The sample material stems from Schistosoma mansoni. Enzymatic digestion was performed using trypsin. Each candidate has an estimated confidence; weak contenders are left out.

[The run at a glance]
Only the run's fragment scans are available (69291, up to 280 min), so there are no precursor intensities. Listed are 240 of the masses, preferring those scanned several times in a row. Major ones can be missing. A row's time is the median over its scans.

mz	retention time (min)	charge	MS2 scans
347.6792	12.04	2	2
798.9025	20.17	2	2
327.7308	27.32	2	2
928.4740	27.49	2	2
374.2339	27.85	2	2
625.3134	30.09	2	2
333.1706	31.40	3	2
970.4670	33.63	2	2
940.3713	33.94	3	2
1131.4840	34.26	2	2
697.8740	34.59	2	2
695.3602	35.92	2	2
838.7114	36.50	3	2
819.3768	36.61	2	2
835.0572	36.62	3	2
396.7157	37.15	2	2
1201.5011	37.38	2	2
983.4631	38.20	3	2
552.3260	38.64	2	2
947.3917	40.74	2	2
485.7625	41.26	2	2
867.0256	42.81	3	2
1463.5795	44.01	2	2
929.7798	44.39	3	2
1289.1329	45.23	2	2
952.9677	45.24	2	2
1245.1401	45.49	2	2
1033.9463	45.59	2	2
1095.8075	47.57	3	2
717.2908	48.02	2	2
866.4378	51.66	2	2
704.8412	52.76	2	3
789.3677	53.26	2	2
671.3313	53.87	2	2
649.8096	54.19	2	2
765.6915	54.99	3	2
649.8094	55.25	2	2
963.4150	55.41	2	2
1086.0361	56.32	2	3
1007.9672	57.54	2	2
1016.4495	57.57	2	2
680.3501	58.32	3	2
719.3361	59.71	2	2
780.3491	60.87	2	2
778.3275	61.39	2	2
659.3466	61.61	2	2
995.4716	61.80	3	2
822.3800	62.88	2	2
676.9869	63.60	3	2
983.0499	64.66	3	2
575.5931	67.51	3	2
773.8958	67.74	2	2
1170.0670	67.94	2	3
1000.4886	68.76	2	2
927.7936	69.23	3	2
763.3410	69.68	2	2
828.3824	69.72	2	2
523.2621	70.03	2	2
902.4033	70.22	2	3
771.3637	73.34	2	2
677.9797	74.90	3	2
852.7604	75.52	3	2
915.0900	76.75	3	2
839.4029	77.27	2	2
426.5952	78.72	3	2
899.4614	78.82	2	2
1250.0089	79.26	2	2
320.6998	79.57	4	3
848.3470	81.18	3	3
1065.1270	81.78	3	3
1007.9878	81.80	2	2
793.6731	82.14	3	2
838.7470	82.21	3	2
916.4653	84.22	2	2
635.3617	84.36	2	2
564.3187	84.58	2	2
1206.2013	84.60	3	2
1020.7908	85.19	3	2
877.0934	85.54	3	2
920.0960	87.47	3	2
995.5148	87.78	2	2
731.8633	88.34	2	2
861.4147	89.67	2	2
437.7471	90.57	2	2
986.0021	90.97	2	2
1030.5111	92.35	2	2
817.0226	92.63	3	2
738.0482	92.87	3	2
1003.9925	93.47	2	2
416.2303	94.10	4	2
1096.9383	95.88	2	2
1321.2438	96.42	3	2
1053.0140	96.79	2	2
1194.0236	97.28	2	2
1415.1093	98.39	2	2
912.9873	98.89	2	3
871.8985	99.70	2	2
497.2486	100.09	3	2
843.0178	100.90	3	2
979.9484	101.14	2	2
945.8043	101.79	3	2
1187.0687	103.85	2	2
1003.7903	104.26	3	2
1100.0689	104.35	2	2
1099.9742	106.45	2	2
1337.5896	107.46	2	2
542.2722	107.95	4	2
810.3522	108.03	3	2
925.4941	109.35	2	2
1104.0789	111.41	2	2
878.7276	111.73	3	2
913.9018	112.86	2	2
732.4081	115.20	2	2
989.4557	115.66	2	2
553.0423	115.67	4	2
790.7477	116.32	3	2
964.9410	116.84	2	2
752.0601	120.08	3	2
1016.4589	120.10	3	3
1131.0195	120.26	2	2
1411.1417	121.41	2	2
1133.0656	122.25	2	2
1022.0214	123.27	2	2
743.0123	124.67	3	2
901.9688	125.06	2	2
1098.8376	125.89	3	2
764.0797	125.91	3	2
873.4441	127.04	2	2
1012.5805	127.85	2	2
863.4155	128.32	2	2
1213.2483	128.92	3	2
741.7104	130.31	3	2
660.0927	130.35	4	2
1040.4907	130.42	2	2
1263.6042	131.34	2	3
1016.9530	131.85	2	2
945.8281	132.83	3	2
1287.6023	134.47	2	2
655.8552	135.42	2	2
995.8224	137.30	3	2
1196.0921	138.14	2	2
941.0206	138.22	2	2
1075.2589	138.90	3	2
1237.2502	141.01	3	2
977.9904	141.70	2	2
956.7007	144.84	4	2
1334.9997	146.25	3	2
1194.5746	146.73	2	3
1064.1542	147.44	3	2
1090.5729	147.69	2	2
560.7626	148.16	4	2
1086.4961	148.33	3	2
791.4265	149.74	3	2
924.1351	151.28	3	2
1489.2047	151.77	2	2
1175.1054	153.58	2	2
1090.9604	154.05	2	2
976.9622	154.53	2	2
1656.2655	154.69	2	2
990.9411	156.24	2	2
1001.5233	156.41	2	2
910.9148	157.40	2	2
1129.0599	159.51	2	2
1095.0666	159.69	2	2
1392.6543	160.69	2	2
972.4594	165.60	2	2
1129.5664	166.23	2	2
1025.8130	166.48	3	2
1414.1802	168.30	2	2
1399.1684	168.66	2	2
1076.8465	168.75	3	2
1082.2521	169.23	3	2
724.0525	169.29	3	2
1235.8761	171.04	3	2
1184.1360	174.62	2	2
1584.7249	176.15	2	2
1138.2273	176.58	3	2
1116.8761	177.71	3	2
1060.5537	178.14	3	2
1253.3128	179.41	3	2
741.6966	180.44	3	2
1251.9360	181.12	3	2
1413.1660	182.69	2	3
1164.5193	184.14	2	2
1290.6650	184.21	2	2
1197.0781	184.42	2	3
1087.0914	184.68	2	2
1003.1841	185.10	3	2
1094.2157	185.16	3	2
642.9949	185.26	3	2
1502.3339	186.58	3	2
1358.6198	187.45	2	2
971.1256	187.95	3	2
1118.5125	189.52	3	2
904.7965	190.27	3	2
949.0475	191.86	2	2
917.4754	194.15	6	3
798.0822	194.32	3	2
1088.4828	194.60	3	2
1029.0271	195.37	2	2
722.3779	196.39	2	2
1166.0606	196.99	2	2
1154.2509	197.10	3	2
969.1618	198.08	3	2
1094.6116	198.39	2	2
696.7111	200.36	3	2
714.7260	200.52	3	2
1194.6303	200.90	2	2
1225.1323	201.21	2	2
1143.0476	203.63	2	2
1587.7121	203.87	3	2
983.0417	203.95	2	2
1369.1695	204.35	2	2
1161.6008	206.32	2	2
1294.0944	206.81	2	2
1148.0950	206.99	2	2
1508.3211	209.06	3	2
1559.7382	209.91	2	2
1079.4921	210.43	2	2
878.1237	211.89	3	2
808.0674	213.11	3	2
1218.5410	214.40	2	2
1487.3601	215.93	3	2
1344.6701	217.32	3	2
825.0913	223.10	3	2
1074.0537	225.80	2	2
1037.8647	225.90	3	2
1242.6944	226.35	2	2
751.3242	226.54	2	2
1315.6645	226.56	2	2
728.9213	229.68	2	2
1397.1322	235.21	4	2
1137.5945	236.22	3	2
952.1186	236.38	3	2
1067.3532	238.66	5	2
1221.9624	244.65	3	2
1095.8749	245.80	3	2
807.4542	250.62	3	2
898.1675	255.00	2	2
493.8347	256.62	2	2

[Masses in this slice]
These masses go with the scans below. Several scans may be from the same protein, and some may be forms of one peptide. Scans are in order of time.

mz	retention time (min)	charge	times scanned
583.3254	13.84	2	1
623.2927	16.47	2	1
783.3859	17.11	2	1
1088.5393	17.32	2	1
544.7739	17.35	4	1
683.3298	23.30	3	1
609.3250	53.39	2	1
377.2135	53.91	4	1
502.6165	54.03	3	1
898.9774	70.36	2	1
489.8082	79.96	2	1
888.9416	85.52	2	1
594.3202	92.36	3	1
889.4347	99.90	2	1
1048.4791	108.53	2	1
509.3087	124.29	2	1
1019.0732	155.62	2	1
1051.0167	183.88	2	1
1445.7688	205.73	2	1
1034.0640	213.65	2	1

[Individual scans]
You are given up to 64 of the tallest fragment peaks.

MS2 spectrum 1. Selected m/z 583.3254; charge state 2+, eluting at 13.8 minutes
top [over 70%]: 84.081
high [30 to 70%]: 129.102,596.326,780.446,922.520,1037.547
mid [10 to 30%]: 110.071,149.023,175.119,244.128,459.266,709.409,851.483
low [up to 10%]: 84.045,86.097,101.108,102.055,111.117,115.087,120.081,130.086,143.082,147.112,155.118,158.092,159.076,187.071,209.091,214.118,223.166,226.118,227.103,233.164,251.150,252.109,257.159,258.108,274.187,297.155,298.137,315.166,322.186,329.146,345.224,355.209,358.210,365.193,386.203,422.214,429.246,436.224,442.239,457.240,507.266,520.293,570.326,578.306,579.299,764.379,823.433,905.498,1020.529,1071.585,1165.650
Assignments:
mz,ion
175.119,y1 +R
274.187,y2 +V
345.224,y3 +A
459.266,y4 +N
596.326,y5 +H
709.409,y6 +I
355.209,y6^2+
780.446,y7 +A
851.483,y8 +A
922.520,y9 +A
1037.547,y10 +D
244.128,b2 +KD
315.166,b3 +A
386.203,b4 +A
457.240,b5 +A
570.326,b6 +I
158.092,y1-NH3
257.159,y2-NH3
442.239,y4-NH3
579.299,y5-NH3
905.498,y9-NH3
1020.529,y10-NH3
226.118,b2-H2O
227.103,b2-NH3
297.155,b3-H2O
298.137,b3-NH3
101.108,a1
358.210,a4
429.246,a5
115.087,internal AA-CO
143.082,internal AA
159.076,internal DA-CO
187.071,internal DA
214.118,internal AAA
251.150,internal IH
252.109,internal HN
258.108,internal DAA
322.186,internal AIH
329.146,internal DAAA
365.193,internal IHN
422.214,internal HNAV
84.081,K-NH3 immonium
86.097,L/I immonium
110.071,H immonium
Best match: KDAAAIHNAVR (99%)

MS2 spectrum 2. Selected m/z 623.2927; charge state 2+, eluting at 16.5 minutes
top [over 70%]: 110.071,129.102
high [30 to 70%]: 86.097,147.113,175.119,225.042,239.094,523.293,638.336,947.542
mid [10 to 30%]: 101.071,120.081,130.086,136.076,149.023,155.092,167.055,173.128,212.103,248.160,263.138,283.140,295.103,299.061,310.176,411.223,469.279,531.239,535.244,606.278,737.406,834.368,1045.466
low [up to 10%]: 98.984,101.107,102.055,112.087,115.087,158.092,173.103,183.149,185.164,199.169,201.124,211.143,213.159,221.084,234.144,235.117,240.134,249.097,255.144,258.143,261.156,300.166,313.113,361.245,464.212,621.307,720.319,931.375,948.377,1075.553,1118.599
Assignments:
mz,ion
175.119,y1 +R
464.212,y4 +SDS
535.244,y5 +A
606.278,y6 +A
720.319,y7 +N
834.368,y8 +N
1045.466,y10 +PN
201.124,b2 +SL
158.092,y1-NH3
931.375,y9-NH3
173.128,a2
86.097,L/I immonium
112.087,R-NH3 immonium
Best match: SLPNNNAASDSR (98%)
Likely also present: KGNPIVPHTAGR, charge 2, m/z 623.85; its peaks: b3 300.166, y6 638.336, y7 737.406, y9 947.542, y11 1118.599

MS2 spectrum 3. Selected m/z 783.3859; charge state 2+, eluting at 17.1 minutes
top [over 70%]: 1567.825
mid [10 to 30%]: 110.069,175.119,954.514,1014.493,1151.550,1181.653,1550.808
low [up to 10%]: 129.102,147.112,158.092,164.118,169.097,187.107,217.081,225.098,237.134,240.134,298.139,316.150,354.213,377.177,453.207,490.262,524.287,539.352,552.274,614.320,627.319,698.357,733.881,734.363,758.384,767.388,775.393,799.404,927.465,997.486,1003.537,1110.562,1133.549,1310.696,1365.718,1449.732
Assignments:
mz,ion
175.119,y1 +R
377.177,y3 +SD
490.262,y4 +L
627.319,y5 +H
698.357,y6 +A
799.404,y7 +T
927.465,y8 +Q
1014.493,y9 +S
1151.550,y10 +H
187.107,b2 +VS
316.150,b3 +E
552.274,b5 +VH
158.092,y1-NH3
1133.549,y10-H2O
169.097,b2-H2O
298.139,b3-H2O
453.207,internal SEVH
110.069,H immonium
Best match: VSEVHSQTAHLSDR (99%)

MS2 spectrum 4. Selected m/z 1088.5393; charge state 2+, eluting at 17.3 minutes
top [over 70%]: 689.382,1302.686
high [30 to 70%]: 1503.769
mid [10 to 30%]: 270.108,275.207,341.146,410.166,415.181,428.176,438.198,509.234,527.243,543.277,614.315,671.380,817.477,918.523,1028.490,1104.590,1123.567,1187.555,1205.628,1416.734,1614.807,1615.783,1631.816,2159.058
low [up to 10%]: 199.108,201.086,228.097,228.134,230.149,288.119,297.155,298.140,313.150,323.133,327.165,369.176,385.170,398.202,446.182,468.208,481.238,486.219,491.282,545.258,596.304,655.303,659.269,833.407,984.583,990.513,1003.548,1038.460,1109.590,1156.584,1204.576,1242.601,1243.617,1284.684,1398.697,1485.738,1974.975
Assignments:
mz,ion
275.207,y2 +KK
491.282,y4 +TD
689.382,y6 +PT
817.477,y7 +K
918.523,y8 +T
1104.590,y10 +GE
1205.628,y11 +T
1302.686,y12 +P
1416.734,y13 +N
1503.769,y14 +S
1631.816,y15 +Q
201.086,b2 +EA
288.119,b3 +S
446.182,b5 +AS
545.258,b6 +V
671.380,y6-H2O
1284.684,y12-H2O
1485.738,y14-H2O
1614.807,y15-NH3
270.108,b3-H2O
341.146,b4-H2O
428.176,b5-H2O
527.243,b6-H2O
655.303,b7-H2O
199.108,internal PT
228.134,internal VQ
230.149,internal TK
313.150,internal NPT
385.170,internal PTGE
415.181,internal PTTD
486.219,internal PTGET
543.277,internal PTTDK
614.315,internal PTGETK
Best match: EASASVQSNPTGETKPTTDKK (99%)

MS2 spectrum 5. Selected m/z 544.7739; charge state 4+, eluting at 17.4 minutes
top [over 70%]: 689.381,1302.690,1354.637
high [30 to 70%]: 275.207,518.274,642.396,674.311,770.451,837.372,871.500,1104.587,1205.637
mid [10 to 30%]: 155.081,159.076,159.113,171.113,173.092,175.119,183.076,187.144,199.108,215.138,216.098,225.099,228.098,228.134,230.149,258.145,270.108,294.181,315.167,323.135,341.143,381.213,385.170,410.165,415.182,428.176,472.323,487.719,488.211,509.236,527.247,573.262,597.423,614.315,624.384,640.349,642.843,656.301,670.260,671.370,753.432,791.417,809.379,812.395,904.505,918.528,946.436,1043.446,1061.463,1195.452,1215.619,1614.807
Same neutral mass as scan 4, in a different charge state and at about the same time. Shared peaks include that scan's y2, y6, y8, y10, y11 and y12.
Assignments:
mz,ion
275.207,y2 +KK
689.381,y6
918.528,y8 +TK
1104.587,y10 +GE
1205.637,y11 +T
1302.690,y12 +P
671.370,y6-H2O
642.843,y12-H2O^2+
1614.807,y15-NH3
183.076,b2-H2O
270.108,b3-H2O
341.143,b4-H2O
428.176,b5-H2O
527.247,b6-H2O
173.092,a2
258.145,internal ASV
315.167,internal SVQ
385.170,internal PTGE
415.182,internal PTTD
614.315,internal PTGETK
Best match: EASASVQSNPTGETKPTTDKK (90%)

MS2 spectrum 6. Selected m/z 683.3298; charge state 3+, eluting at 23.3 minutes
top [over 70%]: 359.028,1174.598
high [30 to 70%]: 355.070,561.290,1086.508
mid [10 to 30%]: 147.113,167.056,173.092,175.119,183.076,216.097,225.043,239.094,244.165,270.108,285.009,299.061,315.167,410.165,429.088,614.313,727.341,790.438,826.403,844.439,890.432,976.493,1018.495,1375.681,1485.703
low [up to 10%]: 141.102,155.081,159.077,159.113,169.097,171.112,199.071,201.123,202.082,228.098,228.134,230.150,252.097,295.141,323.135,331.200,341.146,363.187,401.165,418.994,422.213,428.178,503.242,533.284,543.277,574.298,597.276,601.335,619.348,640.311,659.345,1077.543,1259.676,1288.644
Against scan 4, this peptide measures about 128.10 Da lighter. Moved by the same mass: that scan's y2 to 147.113 (y1 here), y4 to 363.187 (y3 here), y6 to 561.290 (y5 here), y8 to 790.438 (y7 here), y10 to 976.493 (y9 here).
Assignments:
mz,ion
147.113,y1 +K
363.187,y3 +TD
561.290,y5 +PT
790.438,y7 +TK
976.493,y9 +GE
1077.543,y10 +T
1174.598,y11 +P
1288.644,y12 +N
1375.681,y13 +S
543.277,y5-H2O
1485.703,y14-H2O
183.076,b2-H2O
270.108,b3-H2O
341.146,b4-H2O
428.178,b5-H2O
173.092,a2
315.167,internal SVQ
614.313,internal PTGETK
Best match: EASASVQSNPTGETKPTTDK (90%)

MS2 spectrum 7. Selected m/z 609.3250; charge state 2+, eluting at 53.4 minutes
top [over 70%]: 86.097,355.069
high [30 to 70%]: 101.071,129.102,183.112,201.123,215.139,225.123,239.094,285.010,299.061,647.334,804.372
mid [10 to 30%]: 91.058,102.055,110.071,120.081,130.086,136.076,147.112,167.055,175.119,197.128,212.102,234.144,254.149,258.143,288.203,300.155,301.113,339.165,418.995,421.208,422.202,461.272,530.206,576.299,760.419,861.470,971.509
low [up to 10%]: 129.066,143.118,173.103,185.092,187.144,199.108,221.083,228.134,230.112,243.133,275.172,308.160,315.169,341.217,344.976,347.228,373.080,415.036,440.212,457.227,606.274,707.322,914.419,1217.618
Assignments:
mz,ion
147.112,y1 +K
234.144,y2 +S
347.228,y3 +L
461.272,y4 +N
576.299,y5 +D
647.334,y6 +A
760.419,y7 +L
861.470,y8 +T
129.102,y1-H2O
130.086,y1-NH3
315.169,y6-H2O^2+
971.509,y9-H2O
339.165,b3-H2O
440.212,b4-H2O
102.055,a1
201.123,a2
300.155,internal LAD
301.113,internal ADN
86.097,L/I immonium
101.071,Q immonium
Best match: EVQTLADNLSK (99%)

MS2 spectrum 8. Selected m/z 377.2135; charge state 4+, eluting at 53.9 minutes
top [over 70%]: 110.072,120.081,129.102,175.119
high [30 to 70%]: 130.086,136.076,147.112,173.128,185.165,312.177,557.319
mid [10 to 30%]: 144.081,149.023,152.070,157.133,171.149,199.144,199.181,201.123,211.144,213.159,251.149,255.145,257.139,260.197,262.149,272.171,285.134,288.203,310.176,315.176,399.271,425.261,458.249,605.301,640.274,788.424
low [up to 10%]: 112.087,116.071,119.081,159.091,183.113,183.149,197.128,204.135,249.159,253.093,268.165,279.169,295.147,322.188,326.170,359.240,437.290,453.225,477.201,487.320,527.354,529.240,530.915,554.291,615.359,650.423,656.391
Assignments:
mz,ion
175.119,y1 +R
312.177,y2 +H
425.261,y3 +L
295.147,y2-NH3
605.301,b5-NH3
110.072,H immonium
112.087,R-NH3 immonium
120.081,F immonium
Best match: KLDHQVFNVLHR (90%)

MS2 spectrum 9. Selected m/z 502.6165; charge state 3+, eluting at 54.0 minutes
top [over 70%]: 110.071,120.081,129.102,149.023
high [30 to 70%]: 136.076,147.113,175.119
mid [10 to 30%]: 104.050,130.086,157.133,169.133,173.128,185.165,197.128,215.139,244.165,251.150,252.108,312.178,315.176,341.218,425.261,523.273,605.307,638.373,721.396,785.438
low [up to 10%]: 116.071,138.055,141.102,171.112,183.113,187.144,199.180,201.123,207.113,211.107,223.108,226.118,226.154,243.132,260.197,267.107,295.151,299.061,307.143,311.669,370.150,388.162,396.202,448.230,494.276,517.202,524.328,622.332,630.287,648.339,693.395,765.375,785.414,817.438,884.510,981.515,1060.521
Same neutral mass as scan 8, at another charge and at about the same time. Recurring here: scan 8's y1, y2 and y3.
Assignments:
mz,ion
175.119,y1 +R
312.178,y2 +H
425.261,y3 +L
524.328,y4 +V
638.373,y5 +N
785.438,y6 +F
884.510,y7 +V
494.276,b4
622.332,b5 +Q
311.669,b5^2+
721.396,b6 +V
295.151,y2-NH3
605.307,b5-NH3
110.071,H immonium
120.081,F immonium
Best match: KLDHQVFNVLHR (99%)

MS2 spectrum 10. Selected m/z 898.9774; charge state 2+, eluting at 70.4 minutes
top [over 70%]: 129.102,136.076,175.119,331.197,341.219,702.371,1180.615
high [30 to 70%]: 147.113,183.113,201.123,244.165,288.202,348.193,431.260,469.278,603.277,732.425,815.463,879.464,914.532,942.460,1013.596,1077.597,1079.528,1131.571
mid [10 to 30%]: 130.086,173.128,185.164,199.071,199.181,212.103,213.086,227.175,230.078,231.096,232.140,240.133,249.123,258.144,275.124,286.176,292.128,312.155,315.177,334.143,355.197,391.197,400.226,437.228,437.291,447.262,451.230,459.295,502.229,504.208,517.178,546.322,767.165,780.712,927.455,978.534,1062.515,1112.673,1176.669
Assignments:
mz,ion
147.113,y1 +K
331.197,y3 +PS
459.295,y4 +K
546.322,y5 +S
732.425,y7 +SV
879.464,y8 +M[Oxidation]
978.534,y9 +V
1077.597,y10 +V
1176.669,y11 +V
201.123,b2 +VT
129.102,y1-H2O
130.086,y1-NH3
815.463,y8-CH4SO
914.532,y9-CH4SO
1013.596,y10-CH4SO
1112.673,y11-CH4SO
183.113,b2-H2O
312.155,b3-H2O
603.277,b6-H2O
173.128,a2
292.128,internal SGF
334.143,internal VM[Oxidation]S
391.197,internal SGFV
Best match: VTESGFVVVM[Oxidation]SVSKPSK (99%)

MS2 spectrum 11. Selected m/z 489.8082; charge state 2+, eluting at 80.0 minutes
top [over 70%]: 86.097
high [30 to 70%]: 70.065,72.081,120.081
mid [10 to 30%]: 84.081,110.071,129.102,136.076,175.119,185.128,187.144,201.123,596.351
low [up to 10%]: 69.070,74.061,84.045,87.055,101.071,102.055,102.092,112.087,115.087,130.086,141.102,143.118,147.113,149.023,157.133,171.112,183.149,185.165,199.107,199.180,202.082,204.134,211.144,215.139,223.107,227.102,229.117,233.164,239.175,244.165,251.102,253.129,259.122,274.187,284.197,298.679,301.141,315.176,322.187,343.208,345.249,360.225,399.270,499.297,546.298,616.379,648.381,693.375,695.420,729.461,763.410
Assignments:
mz,ion
175.119,y1 +R
499.297,y5
596.351,y6 +P
298.679,y6^2+
695.420,y7 +V
185.128,b2 +LA
284.197,b3 +V
616.379,b7-H2O
729.461,b8-H2O
157.133,a2
143.118,internal AV-CO
171.112,internal AV
70.065,P immonium
72.081,V immonium
86.097,L/I immonium
112.087,R-NH3 immonium
Best match: LAVVPPGLGR (99%)

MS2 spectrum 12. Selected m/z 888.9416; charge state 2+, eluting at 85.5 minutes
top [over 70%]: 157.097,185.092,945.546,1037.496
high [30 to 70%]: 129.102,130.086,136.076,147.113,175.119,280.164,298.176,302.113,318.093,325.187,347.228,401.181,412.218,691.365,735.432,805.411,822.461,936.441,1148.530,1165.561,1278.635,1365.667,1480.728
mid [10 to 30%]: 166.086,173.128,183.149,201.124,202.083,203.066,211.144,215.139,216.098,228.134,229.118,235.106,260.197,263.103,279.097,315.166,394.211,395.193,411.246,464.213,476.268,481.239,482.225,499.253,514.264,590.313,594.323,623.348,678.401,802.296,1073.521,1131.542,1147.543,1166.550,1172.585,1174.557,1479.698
Assignments:
mz,ion
147.113,y1 +K
260.197,y2 +I
347.228,y3 +S
476.268,y4 +E
590.313,y5 +N
691.365,y6 +T
805.411,y7 +N
936.441,y8 +M
1037.496,y9 +T
1165.561,y10 +Q
1278.635,y11 +I
1365.667,y12 +S
1479.698,y13 +N
185.092,b2 +SP
298.176,b3 +L
412.218,b4 +N
499.253,b5 +S
129.102,y1-H2O
130.086,y1-NH3
1147.543,y10-H2O
1148.530,y10-NH3
280.164,b3-H2O
394.211,b4-H2O
395.193,b4-NH3
481.239,b5-H2O
482.225,b5-NH3
594.323,b6-H2O
157.097,a2
173.128,internal SI-CO
183.149,internal PL-CO
201.124,internal SI
202.083,internal NS
211.144,internal PL
216.098,internal NT
228.134,internal LN
315.166,internal LNS
325.187,internal PLN
Best match: SPLNSIQTMNTNESIK (99%)

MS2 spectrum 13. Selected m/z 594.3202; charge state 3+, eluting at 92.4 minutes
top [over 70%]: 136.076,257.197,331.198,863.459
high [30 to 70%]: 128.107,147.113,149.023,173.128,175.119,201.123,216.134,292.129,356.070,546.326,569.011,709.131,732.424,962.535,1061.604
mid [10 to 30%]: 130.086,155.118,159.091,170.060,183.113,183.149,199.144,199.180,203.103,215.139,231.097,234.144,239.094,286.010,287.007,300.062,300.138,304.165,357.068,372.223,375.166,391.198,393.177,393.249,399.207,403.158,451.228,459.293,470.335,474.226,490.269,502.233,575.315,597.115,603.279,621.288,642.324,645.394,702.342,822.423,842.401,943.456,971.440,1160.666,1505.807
Compared with scan 10, this peptide measures about 16.00 Da lighter. Recurring here: scan 10's b2, y1, y3, y4, y5 and y7. Moved by the same mass: that scan's y8 to 863.459, y9 to 962.535, y10 to 1061.604, y11 to 1160.666.
Assignments:
mz,ion
147.113,y1 +K
234.144,y2 +S
331.198,y3 +P
459.293,y4 +K
546.326,y5 +S
645.394,y6 +V
732.424,y7 +S
863.459,y8 +M
962.535,y9 +V
1061.604,y10 +V
1160.666,y11 +V
201.123,b2 +VT
474.226,b5 +ESG
621.288,b6 +F
130.086,y1-NH3
216.134,y2-H2O
183.113,b2-H2O
603.279,b6-H2O
702.342,b7-H2O
173.128,a2
199.144,internal VV
203.103,internal TE-CO
231.097,internal TE
292.129,internal SGF
304.165,internal GFV
391.198,internal SGFV
Best match: VTESGFVVVMSVSKPSK (99%)

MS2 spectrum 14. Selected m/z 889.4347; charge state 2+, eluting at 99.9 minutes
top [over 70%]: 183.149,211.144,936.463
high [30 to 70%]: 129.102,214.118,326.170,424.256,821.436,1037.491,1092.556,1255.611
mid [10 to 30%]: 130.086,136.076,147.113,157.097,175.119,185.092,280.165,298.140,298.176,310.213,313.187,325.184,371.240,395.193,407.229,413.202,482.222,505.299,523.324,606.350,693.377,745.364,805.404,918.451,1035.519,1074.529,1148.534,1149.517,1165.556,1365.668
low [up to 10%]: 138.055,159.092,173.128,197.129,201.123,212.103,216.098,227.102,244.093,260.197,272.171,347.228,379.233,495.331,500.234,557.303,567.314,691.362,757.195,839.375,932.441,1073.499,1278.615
Compared with scan 12, the neutral mass is about 0.99 Da heavier. Recurring here: that scan's y1, y2, y3, y6, y7, y9, y10 and y12. Shifted by that mass: that scan's b4 to 413.202, b5 to 500.234.
Assignments:
mz,ion
147.113,y1 +K
260.197,y2 +I
347.228,y3 +S
691.362,y6 +TNE
805.404,y7 +N
1037.491,y9 +TM
1165.556,y10 +Q
1365.668,y12 +SI
185.092,b2 +SP
298.176,b3 +L
413.202,b4 +N[Deamidated]
500.234,b5 +S
129.102,y1-H2O
130.086,y1-NH3
1148.534,y10-NH3
280.165,b3-H2O
395.193,b4-H2O
482.222,b5-H2O
157.097,a2
326.170,internal PLN[Deamidated]
Best match: SPLN[Deamidated]SIQTMNTNESIK (99%)

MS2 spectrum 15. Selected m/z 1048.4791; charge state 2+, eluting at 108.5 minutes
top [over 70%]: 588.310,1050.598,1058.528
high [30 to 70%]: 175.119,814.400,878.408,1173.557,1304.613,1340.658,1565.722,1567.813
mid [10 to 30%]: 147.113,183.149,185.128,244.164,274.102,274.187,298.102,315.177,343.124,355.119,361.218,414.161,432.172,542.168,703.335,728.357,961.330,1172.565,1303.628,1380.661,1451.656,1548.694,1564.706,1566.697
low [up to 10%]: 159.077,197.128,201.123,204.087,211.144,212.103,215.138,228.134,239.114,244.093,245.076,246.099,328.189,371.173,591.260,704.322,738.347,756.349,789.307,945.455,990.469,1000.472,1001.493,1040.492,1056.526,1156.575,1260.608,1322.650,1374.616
Assignments:
mz,ion
175.119,y1 +R
274.187,y2 +V
588.310,y5 +GQE
703.335,y6 +D
1001.493,y9 +GQI
1058.528,y10 +G
1173.557,y11 +N[Deamidated]
1304.613,y12 +M
1451.656,y13 +F
1565.722,y14 +N
159.077,b2 +SA
432.172,b5 +SDA
1548.694,y14-NH3
343.124,b4-H2O
414.161,b5-H2O
274.102,internal ASD
Best match: SASDAVNFMN[Deamidated]GGQIDGQEVR (85%); none of these (15%)

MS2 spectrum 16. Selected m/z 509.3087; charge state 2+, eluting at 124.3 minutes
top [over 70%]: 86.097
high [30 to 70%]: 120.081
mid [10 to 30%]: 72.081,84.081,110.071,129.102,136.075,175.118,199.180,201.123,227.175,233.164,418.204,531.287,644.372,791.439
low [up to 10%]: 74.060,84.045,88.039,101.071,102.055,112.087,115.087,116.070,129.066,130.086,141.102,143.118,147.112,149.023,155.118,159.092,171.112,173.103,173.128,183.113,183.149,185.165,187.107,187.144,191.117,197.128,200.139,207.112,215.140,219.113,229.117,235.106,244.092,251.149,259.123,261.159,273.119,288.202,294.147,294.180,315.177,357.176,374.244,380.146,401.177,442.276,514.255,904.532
Assignments:
mz,ion
175.118,y1 +R
418.204,y4 +GAD
531.287,y5 +L
644.372,y6 +L
791.439,y7 +F
227.175,b2 +IL
374.244,b3 +F
273.119,y2-NH3
401.177,y4-NH3
199.180,a2
101.071,internal GA-CO
129.066,internal GA
143.118,internal LG-CO
171.112,internal LG
233.164,internal LF-CO
244.092,internal GAD
261.159,internal LF
357.176,internal LGAD
86.097,L/I immonium
88.039,D immonium
112.087,R-NH3 immonium
120.081,F immonium
Best match: ILFLLGADR (99%)

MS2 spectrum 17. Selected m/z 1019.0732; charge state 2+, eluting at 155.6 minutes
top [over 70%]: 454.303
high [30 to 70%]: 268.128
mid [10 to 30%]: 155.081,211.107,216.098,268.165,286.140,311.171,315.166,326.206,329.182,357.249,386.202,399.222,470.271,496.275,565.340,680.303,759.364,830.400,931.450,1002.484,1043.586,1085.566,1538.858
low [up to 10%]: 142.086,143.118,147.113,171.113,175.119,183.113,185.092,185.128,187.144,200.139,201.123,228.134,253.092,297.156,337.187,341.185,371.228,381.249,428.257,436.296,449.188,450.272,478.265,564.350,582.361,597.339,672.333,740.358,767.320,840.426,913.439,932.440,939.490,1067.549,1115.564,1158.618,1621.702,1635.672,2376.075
Assignments:
mz,ion
147.113,y1 +K
357.249,y3 +PL
454.303,y4 +P
582.361,y5 +Q
1043.586,y9
1158.618,y10 +D
1538.858,y14
201.123,b2 +IS
329.182,b3 +Q
565.340,y5-NH3
183.113,b2-H2O
311.171,b3-H2O
268.165,internal VAP
297.156,internal SQV-H2O
315.166,internal SQV
381.249,internal PGLL
386.202,internal SQVA
399.222,internal GLLD
496.275,internal PGLLD
Best match: ISQVAPGLLDFNTVQPPLK (99%)

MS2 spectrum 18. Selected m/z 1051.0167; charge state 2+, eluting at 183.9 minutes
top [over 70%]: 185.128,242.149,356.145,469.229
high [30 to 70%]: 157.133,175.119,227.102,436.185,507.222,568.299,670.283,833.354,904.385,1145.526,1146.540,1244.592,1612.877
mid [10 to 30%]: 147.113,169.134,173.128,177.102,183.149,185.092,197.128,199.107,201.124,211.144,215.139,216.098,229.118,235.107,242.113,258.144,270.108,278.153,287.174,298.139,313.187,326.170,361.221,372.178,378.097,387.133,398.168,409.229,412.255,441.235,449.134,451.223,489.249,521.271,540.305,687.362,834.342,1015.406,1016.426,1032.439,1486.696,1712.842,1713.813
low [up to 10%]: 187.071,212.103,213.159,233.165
Assignments:
mz,ion
147.113,y1 +K
436.185,y3 +C[Carbamidomethyl]E
507.222,y4 +A
670.283,y5 +Y
833.354,y6 +Y
904.385,y7 +A
1032.439,y8 +Q
1145.526,y9 +I
1244.592,y10 +V
185.128,b2 +AL
242.149,b3 +G
258.144,y2-H2O
1015.406,y8-NH3
157.133,a2
199.107,internal PE-CO
213.159,internal LV
227.102,internal PE
235.107,internal AY
313.187,internal IQA
356.145,internal PEE
372.178,internal EEL
398.168,internal AYY
412.255,internal VIQA
469.229,internal PEEL
568.299,internal PEELV
Best match: ALGFPEELVIQAYYAC[Carbamidomethyl]EK (99%)

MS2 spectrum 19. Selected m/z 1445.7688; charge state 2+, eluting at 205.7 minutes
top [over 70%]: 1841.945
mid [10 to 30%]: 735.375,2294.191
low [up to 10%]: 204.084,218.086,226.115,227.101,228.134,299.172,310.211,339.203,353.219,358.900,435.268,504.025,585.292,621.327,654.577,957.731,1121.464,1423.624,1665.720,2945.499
Assignments:
mz,ion
435.268,y3 +LFR
621.327,y5 +AD
735.375,y6 +N
1841.945,y16
2294.191,y20
226.115,internal PQ
227.101,internal PE
228.134,internal VQ
339.203,internal LPQ
Best match: ALVQANPELLPQLIQQIGNDNADLFR (60%); none of these (40%)

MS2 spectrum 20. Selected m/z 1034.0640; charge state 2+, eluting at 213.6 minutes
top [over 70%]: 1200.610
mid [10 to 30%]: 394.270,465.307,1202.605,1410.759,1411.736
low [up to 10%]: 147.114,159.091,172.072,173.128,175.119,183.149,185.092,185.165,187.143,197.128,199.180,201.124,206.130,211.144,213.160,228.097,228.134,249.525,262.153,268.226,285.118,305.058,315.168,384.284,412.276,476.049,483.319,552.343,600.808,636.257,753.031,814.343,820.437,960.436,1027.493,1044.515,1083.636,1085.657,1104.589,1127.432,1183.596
Assignments: nothing assigned
Best match: unassigned

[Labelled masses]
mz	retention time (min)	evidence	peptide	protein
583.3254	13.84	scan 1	KDAAAIHNAVR	NADH-ubiquinone oxidoreductase 75 kDa subunit, mitochondrial (A0A3Q0KEP5)
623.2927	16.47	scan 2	SLPNNNAASDSR	Putative ribonucleic acid binding protein S1 (G4VJB4)
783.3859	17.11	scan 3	VSEVHSQTAHLSDR	Putative ribonucleic acid binding protein S1 (G4VJB4)
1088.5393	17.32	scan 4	EASASVQSNPTGETKPTTDKK	Rad23
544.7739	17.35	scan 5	EASASVQSNPTGETKPTTDKK	Rad23
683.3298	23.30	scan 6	EASASVQSNPTGETKPTTDK	Rad23
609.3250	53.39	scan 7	EVQTLADNLSK	NADH-ubiquinone oxidoreductase 75 kDa subunit, mitochondrial (A0A3Q0KEP5)
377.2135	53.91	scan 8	KLDHQVFNVLHR	NADH-ubiquinone oxidoreductase 75 kDa subunit, mitochondrial (A0A3Q0KEP5)
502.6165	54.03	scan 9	KLDHQVFNVLHR	NADH-ubiquinone oxidoreductase 75 kDa subunit, mitochondrial (A0A3Q0KEP5)
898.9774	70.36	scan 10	VTESGFVVVM[Oxidation]SVSKPSK	Rad23
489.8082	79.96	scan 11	LAVVPPGLGR	NADH-ubiquinone oxidoreductase 75 kDa subunit, mitochondrial (A0A3Q0KEP5)
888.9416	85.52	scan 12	SPLNSIQTMNTNESIK	NADH-ubiquinone oxidoreductase 75 kDa subunit, mitochondrial (A0A3Q0KEP5)
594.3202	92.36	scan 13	VTESGFVVVMSVSKPSK	Rad23
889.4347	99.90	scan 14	SPLN[Deamidated]SIQTMNTNESIK	NADH-ubiquinone oxidoreductase 75 kDa subunit, mitochondrial (A0A3Q0KEP5)
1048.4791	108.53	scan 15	SASDAVNFMN[Deamidated]GGQIDGQEVR	Putative ribonucleic acid binding protein S1 (G4VJB4)
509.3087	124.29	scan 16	ILFLLGADR	NADH-ubiquinone oxidoreductase 75 kDa subunit, mitochondrial (A0A3Q0KEP5)
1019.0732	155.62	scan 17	ISQVAPGLLDFNTVQPPLK	NADH-ubiquinone oxidoreductase 75 kDa subunit, mitochondrial (A0A3Q0KEP5)
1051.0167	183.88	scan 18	ALGFPEELVIQAYYAC[Carbamidomethyl]EK	Rad23
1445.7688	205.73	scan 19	ALVQANPELLPQLIQQIGNDNADLFR (uncertain)	Rad23, if the peptide is right
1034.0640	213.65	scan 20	not assigned	-

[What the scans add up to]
- Scans 1, 7, 8, 9, 11, 12, 14, 16 and 17: 7 peptides of NADH-ubiquinone oxidoreductase 75 kDa subunit, mitochondrial (A0A3Q0KEP5). These scans cover residues 529-539, 550-561, 587-595, 651-660 and 689-734 of its 767 residues.
- Scans 2, 3 and 15: 3 peptides of Putative ribonucleic acid binding protein S1 (G4VJB4). These scans cover residues 223-234 and 290-323 of its 527 residues.
- Scans 4, 5, 6, 10, 13 and 18: 4 peptides of UV excision repair protein RAD23 (Rad23, A9CBJ4). These scans cover residues 63-79, 84-104 and 318-335 of its 354 residues. Scan 19 may belong here too.